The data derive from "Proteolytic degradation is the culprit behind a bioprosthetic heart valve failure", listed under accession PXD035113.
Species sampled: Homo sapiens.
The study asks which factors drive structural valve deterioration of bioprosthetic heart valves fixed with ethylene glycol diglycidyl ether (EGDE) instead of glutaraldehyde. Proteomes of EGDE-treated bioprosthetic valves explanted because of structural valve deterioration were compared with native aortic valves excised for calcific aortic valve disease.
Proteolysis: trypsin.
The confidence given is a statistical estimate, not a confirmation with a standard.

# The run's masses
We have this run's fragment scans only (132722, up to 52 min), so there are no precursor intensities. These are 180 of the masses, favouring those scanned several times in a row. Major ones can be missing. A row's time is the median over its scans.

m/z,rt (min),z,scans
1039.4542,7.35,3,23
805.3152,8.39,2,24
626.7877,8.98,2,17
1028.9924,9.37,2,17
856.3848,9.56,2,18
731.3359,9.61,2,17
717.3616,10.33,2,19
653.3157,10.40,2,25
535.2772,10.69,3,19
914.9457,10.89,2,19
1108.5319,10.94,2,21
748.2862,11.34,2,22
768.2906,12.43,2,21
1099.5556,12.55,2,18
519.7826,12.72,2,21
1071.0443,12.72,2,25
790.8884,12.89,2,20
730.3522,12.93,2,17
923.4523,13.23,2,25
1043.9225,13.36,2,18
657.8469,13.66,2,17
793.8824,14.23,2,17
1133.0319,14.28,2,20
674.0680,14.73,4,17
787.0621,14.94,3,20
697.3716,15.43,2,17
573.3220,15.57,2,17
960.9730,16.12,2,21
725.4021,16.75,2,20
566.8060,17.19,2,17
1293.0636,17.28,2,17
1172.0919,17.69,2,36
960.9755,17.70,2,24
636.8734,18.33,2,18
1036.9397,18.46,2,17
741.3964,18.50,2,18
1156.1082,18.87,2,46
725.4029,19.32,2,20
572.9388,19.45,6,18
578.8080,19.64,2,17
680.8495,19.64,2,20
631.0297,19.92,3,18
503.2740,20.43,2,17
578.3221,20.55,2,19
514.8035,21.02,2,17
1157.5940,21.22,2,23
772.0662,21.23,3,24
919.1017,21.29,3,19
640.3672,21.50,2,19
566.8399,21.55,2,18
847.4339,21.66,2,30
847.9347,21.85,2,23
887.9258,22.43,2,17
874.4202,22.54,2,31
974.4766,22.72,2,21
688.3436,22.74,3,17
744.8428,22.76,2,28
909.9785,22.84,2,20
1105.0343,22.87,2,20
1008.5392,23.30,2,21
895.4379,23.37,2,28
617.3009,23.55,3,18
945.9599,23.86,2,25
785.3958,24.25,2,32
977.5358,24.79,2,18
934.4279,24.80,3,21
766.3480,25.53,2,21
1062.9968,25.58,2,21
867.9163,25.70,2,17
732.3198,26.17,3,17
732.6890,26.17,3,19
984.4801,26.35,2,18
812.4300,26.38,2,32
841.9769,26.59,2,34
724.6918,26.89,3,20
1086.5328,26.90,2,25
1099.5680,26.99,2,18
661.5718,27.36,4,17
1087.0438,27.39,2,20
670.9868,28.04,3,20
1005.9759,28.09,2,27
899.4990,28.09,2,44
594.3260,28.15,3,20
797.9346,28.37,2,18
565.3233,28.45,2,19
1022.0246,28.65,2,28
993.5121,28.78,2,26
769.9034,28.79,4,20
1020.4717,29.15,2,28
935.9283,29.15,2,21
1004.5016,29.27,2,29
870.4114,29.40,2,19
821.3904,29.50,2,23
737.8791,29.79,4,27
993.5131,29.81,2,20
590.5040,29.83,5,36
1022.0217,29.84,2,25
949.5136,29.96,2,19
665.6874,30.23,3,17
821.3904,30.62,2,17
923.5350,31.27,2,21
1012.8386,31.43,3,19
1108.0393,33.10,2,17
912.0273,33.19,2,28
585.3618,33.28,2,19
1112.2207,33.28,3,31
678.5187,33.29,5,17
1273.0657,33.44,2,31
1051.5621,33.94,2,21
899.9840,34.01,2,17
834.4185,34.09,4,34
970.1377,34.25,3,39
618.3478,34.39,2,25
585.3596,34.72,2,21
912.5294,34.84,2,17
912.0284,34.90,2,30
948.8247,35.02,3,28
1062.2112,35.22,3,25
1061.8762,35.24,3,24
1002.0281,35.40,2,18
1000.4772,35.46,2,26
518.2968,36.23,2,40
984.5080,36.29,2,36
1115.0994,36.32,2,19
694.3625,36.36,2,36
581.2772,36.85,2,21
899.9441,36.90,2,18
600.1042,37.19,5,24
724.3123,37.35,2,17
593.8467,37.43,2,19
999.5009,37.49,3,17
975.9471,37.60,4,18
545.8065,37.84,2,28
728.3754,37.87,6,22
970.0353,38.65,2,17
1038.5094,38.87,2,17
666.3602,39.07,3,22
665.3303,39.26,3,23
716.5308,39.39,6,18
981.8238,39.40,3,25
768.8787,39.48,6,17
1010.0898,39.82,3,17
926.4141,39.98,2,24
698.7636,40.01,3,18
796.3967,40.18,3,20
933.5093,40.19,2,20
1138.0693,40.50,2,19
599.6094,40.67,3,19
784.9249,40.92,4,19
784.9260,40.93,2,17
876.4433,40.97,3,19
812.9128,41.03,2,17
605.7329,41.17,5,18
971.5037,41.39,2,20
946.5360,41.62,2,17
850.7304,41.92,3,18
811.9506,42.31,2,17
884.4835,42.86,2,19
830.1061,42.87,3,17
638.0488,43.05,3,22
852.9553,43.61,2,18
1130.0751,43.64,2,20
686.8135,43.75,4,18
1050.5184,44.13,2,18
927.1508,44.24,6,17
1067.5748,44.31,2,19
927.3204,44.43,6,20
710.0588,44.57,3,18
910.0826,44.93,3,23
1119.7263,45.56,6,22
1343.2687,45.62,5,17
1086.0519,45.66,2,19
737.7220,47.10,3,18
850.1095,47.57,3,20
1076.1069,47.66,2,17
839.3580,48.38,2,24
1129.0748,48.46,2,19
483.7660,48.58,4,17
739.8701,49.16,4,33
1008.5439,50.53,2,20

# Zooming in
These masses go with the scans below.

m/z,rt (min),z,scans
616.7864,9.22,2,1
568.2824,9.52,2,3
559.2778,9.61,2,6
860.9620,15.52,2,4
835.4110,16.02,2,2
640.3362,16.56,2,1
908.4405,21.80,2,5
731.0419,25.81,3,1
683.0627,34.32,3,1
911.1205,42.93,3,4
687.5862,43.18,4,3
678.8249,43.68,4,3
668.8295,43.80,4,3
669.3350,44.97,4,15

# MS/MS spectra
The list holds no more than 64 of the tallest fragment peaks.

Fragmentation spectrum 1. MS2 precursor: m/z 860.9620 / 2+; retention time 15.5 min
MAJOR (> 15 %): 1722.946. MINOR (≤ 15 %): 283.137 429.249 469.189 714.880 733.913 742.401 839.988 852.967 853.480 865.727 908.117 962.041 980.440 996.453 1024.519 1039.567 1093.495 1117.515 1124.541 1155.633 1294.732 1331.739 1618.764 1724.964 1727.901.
Peaks accounted for:
996.453 → b7
1124.541 → b8
Suggested sequence: YLNWYQQKPGKAPK
Chance of being right: 0.40

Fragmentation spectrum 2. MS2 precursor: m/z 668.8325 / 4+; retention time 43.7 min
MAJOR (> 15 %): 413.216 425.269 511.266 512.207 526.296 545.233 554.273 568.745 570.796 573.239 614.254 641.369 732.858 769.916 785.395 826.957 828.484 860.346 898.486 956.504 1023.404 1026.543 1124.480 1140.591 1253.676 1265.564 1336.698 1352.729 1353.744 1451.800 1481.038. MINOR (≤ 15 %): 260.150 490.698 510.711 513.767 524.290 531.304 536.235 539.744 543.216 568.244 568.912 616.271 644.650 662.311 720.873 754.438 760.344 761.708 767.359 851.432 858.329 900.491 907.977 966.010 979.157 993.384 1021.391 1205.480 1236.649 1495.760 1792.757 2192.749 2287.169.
Peaks accounted for:
413.216 → y3
526.296 → y4
785.395 → y6
898.486 → y7
1026.543 → y8
513.767 → y8++
1140.591 → y9
570.796 → y9++
1253.676 → y10
1352.729 → y11
1451.800 → y12
769.916 → y13++
956.504 → y16++
858.329 → b7
1021.391 → b8
1236.649 → y10-NH3
543.216 → b4-H2O
614.254 → b5-H2O
1353.744 → y11 isotope
Suggested sequence: RM(+15.99)PC(+57.02)AED(-18.01)YLSVVLNQLC(+57.02)VLHEK
Chance of being right: 0.25
Competing matches: RMP(+15.99)C(+57.02)AED(-18.01)YLSVVLNQLC(+57.02)VLHEK, 0.10
The doubt is over which residue is modified.

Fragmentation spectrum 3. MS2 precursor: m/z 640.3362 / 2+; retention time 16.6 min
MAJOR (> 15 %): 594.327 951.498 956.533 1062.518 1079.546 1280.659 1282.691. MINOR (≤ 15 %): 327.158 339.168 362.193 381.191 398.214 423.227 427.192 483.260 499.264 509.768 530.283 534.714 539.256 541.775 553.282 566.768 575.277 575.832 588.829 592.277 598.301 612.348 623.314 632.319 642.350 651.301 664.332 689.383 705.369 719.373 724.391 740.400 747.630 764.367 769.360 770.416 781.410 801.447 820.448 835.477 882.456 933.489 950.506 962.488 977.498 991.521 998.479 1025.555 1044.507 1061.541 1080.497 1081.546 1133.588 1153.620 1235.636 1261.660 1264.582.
Peaks accounted for:
398.214 → y3
499.264 → y4
612.348 → y5
740.400 → y6
950.506 → y8
1079.546 → y9
781.410 → b7
882.456 → b8
381.191 → y3-NH3
362.193 → y6-NH3++
835.477 → y7-H2O
933.489 → y8-NH3
1061.541 → y9-H2O
1062.518 → y9-NH3
651.301 → b6-NH3
339.168 → int. D(-18.01)LQ
Suggested sequence: SLED(-18.01)LQLTHNK
Chance of being right: 0.45
Competing matches: SLEDLQLT(-18.01)HNK, 0.05; SLE(-18.01)DLQLTHNK, 0.05
The doubt is over which residue is modified.

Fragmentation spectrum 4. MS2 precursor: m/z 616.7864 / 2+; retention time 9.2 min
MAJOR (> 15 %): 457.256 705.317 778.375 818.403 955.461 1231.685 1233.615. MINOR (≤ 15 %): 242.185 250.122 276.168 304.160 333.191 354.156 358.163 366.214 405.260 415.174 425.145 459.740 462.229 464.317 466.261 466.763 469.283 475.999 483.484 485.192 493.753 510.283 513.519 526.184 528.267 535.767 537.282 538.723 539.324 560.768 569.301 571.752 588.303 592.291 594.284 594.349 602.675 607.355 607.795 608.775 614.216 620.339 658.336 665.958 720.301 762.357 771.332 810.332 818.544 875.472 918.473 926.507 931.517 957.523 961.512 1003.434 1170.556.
Peaks accounted for:
276.168 → y2
333.191 → y3
462.229 → y4
705.317 → y6
818.403 → y7
955.461 → y8
415.174 → b3
250.122 → a2
Suggested sequence: (+57.02)-GYHLNEEGTR
Chance of being right: 0.60

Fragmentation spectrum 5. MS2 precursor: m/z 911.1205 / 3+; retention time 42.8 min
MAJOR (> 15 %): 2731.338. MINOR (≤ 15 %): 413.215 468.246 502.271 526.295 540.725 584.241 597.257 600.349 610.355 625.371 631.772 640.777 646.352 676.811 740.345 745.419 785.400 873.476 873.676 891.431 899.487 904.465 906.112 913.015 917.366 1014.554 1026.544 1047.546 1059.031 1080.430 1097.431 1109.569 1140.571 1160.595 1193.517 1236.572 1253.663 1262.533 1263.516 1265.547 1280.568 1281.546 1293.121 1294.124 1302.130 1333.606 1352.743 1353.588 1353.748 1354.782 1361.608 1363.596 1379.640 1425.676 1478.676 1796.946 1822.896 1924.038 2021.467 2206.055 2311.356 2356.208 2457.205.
Peaks accounted for:
413.215 → y3
526.295 → y4
625.371 → y5
785.400 → y6
1026.544 → y8
1140.571 → y9
1253.663 → y10
1352.743 → y11
917.366 → b7
1080.430 → b8
540.725 → b8++
1193.517 → b9
597.257 → b9++
640.777 → b10++
1478.676 → b12
2206.055 → b18
1293.121 → b21++
899.487 → y15-NH3++
584.241 → b4-H2O
1262.533 → b10-H2O
1263.516 → b10-NH3
631.772 → b10-H2O++
1361.608 → b11-H2O
2731.338 → p
1353.748 → y11 isotope
Suggested sequence: (+57.02)-RMPC(+57.02)AEDYLSVVLNQLC(+57.02)VLHEK
Chance of being right: 0.40
Competing matches: RMPC(+57.02)AED(+57.02)YLSVVLNQLC(+57.02)VLHEK, 0.10; RMPC(+57.02)AE(+57.02)DYLSVVLNQLC(+57.02)VLHEK, 0.10; RM(+57.02)PC(+57.02)AEDYLSVVLNQLC(+57.02)VLHEK, 0.10
The doubt is over which residue is modified.

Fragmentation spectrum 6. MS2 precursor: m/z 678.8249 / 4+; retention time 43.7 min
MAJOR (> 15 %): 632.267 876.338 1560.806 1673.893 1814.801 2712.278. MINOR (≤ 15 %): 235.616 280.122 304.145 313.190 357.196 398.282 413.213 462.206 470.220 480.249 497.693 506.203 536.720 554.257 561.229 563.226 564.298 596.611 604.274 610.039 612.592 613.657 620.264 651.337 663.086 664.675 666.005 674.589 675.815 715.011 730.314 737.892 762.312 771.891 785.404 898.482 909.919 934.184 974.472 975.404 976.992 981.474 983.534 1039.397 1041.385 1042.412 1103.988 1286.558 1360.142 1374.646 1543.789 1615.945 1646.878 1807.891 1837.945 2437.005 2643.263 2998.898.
Peaks accounted for: nothing assigned
Suggested sequence: none found

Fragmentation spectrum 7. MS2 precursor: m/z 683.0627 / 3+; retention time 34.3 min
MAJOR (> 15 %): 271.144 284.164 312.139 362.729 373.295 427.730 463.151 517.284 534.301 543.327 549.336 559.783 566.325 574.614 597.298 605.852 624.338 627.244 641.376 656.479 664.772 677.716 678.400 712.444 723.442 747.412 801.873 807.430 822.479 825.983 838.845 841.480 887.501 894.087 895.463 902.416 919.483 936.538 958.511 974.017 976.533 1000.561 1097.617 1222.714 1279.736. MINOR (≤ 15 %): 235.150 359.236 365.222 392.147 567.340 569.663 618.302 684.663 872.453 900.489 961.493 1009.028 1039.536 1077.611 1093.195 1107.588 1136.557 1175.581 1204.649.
Peaks accounted for:
1000.561 → y8
1097.617 → y9
605.852 → y10++
825.983 → y14++
284.164 → b3
723.442 → b7
Suggested sequence: PSVLQVVNLPIVERPVC(+57.02)K
Chance of being right: 0.55

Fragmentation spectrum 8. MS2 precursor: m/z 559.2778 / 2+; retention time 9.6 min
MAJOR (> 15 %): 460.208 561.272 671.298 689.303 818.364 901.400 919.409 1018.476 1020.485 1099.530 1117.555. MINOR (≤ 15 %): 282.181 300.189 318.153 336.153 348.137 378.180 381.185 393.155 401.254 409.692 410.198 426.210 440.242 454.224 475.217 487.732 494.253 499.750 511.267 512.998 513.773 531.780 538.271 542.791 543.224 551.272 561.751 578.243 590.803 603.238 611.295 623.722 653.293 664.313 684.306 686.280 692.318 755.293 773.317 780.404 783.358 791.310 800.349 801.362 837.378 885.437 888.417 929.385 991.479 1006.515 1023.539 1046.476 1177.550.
Peaks accounted for:
511.267 → y5
671.298 → y6
336.153 → y6++
818.364 → y7
409.692 → y7++
919.409 → y8
460.208 → y8++
1018.476 → y9
300.189 → b3
664.313 → b6
801.362 → b7
653.293 → y6-H2O
800.349 → y7-H2O
901.400 → y8-H2O
282.181 → b3-H2O
783.358 → b7-H2O
Suggested sequence: VVTFC(+57.02)GHT(-18.01)SK
Chance of being right: 0.45
Competing matches: VVTFC(+57.02)GHTS(-18.01)K, 0.35
The doubt is over which residue is modified.

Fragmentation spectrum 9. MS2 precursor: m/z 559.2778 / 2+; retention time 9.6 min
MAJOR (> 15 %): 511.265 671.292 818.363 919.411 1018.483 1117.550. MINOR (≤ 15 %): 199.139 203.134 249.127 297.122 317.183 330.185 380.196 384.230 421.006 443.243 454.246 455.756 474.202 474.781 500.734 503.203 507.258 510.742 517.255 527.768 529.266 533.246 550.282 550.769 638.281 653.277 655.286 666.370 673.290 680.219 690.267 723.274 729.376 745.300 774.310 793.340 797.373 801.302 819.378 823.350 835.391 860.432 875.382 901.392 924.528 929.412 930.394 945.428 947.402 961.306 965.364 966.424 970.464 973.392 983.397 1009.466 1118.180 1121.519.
Peaks accounted for:
317.183 → y3
454.246 → y4
511.265 → y5
671.292 → y6
818.363 → y7
919.411 → y8
1018.483 → y9
653.277 → y6-H2O
901.392 → y8-H2O
500.734 → y9-H2O++
550.769 → p-NH3++
1117.550 → p
Suggested sequence: VVTFC(+57.02)GHT(-18.01)SK
Chance of being right: 0.35
Competing matches: VVTFC(+57.02)GHTS(-18.01)K, 0.30
The doubt is over which residue is modified.

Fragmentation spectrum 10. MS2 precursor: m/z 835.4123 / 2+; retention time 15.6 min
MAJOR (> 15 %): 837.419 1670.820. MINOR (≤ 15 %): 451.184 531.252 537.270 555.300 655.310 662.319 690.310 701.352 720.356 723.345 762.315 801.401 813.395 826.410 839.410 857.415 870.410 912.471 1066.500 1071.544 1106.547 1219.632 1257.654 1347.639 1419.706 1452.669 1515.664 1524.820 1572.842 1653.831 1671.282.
Peaks accounted for:
813.395 → y7
912.471 → y8
1106.547 → y9
1219.632 → y10
1419.706 → y12
451.184 → b4
857.415 → b7
1452.669 → b12
701.352 → y12-H2O++
839.410 → b7-H2O
1347.639 → b11-H2O
826.410 → p-H2O++
Suggested sequence: YSAELH(+57.02)VAHWNSAK
Chance of being right: 0.40

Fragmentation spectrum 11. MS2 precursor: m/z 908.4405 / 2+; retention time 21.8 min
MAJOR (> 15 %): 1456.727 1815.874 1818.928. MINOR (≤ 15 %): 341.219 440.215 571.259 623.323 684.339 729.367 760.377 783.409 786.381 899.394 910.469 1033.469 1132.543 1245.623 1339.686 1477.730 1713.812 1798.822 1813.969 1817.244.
Peaks accounted for:
623.323 → y5
760.377 → y6
1033.469 → y9
1132.543 → y10
1245.623 → y11
1456.727 → y13
786.381 → y14++
571.259 → b5
684.339 → b6
783.409 → b7
1815.874 → p
440.215 → int. DPNI
Suggested sequence: IMDPNIVGSEHYDVAR
Chance of being right: 0.90

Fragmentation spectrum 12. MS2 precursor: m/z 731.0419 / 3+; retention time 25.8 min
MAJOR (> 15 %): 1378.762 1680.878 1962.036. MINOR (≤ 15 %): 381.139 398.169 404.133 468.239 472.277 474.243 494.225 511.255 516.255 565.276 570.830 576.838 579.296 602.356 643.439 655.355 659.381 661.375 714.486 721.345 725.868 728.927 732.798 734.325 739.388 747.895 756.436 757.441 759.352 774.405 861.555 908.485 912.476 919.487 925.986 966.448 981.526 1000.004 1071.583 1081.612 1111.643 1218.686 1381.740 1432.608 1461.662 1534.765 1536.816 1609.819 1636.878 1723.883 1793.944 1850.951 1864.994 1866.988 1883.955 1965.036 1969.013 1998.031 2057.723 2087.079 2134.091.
Peaks accounted for:
1381.740 → y12
747.895 → y13++
1609.819 → y14
1680.878 → y15
1793.944 → y16
1864.994 → y17
1962.036 → y18
981.526 → y18++
398.169 → b4
511.255 → b5
739.388 → y13-NH3++
381.139 → b4-NH3
494.225 → b5-NH3
Suggested sequence: DNPALADIYTEHAHQVVVAK
Chance of being right: 0.75

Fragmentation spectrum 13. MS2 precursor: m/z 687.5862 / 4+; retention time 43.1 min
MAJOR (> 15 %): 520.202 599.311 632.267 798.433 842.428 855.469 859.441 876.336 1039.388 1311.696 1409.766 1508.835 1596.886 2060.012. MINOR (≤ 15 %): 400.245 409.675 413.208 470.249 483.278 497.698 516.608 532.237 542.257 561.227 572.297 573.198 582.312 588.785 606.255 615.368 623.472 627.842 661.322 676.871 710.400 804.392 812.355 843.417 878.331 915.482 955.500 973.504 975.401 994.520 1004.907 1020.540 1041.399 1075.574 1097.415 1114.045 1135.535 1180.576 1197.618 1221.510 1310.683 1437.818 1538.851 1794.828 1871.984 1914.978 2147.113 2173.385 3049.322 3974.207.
Peaks accounted for:
842.428 → y6
955.500 → y7
1197.618 → y9
599.311 → y9++
1310.683 → y10
1409.766 → y11
1508.835 → y12
798.433 → y13++
1871.984 → y15
561.227 → b4
632.267 → b5
876.336 → b7
1039.388 → b8
520.202 → b8++
413.208 → y6-NH3++
1180.576 → y9-NH3
975.401 → b8-CH4SO
1221.510 → b10-H2O
573.198 → int. PC(+57.02)AED
Suggested sequence: RM(+15.99)PC(+57.02)AEDYLSVVLNQLC(+57.02)VLH(+57.02)EK
Chance of being right: 0.35
Competing matches: RMP(+15.99)C(+57.02)AEDYLSVVLNQLC(+57.02)VLH(+57.02)EK, 0.15; RM(+15.99)PC(+57.02)AEDYLSVVLNQLC(+57.02)VLHE(+57.02)K, 0.10
The doubt is over which residue is modified.

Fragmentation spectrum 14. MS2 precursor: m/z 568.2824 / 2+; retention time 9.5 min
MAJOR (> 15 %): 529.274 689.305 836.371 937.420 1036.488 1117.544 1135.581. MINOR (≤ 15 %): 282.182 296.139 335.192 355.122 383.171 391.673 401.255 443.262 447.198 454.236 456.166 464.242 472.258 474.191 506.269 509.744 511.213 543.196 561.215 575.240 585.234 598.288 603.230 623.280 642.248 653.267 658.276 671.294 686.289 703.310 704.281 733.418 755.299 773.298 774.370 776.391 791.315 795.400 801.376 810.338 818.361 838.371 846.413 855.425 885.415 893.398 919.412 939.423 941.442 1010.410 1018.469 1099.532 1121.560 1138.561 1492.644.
Peaks accounted for:
335.192 → y3
472.258 → y4
529.274 → y5
689.305 → y6
836.371 → y7
937.420 → y8
1036.488 → y9
801.376 → b7
454.236 → y4-H2O
671.294 → y6-H2O
818.361 → y7-H2O
919.412 → y8-H2O
1018.469 → y9-H2O
509.744 → y9-H2O++
282.182 → b3-H2O
383.171 → int. GHTS
456.166 → int. C(+57.02)GHT
Suggested sequence: VVTFC(+57.02)GHTSK
Chance of being right: 0.99

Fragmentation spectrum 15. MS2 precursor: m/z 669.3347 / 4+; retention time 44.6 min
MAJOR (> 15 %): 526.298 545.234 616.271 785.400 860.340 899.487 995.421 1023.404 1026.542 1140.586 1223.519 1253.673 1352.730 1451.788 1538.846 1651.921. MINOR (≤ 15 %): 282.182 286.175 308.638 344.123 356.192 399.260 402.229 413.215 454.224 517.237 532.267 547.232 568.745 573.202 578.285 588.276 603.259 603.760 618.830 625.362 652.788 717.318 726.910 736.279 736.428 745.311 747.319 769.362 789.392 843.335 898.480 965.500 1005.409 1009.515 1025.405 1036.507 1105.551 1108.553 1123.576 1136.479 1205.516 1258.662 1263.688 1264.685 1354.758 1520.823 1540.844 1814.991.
Peaks accounted for:
413.215 → y3
526.298 → y4
625.362 → y5
785.400 → y6
898.480 → y7
1026.542 → y8
1140.586 → y9
1253.673 → y10
1352.730 → y11
1451.788 → y12
1538.846 → y13
1651.921 → y14
1814.991 → y15
965.500 → y16++
545.234 → b4
616.271 → b5
308.638 → b5++
745.311 → b6
860.340 → b7
1023.404 → b8
1136.479 → b9
568.745 → b9++
1223.519 → b10
1009.515 → y8-NH3
618.830 → y10-NH3++
1520.823 → y13-H2O
899.487 → y15-NH3++
1205.516 → b10-H2O
603.259 → b10-H2O++
652.788 → b11-H2O++
517.237 → a4
588.276 → a5
717.318 → a6
286.175 → int. SVV
356.192 → int. LNQ
399.260 → int. LSVV
573.202 → int. PC(+57.02)AED
Suggested sequence: RMPC(+57.02)AEDYLSVVLNQLC(+57.02)VLHEK
Chance of being right: 0.99

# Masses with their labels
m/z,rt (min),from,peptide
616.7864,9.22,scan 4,(+57.02)-GYHLNEEGTR (uncertain)
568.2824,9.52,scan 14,VVTFC(+57.02)GHTSK
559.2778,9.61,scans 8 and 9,VVTFC(+57.02)GHT(-18.01)SK (site uncertain)
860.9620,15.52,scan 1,YLNWYQQKPGKAPK (only a guess)
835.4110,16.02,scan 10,YSAELH(+57.02)VAHWNSAK (only a guess)
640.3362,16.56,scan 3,SLED(-18.01)LQLTHNK (only a guess)
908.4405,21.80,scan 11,IMDPNIVGSEHYDVAR
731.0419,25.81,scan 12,DNPALADIYTEHAHQVVVAK (uncertain)
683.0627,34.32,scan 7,PSVLQVVNLPIVERPVC(+57.02)K (uncertain)
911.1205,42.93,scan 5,(+57.02)-RMPC(+57.02)AEDYLSVVLNQLC(+57.02)VLHEK (only a guess)
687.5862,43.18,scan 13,RM(+15.99)PC(+57.02)AEDYLSVVLNQLC(+57.02)VLH(+57.02)EK (only a guess)
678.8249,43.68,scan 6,unlabelled
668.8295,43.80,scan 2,RM(+15.99)PC(+57.02)AED(-18.01)YLSVVLNQLC(+57.02)VLHEK (only a guess)
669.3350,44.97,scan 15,RMPC(+57.02)AEDYLSVVLNQLC(+57.02)VLHEK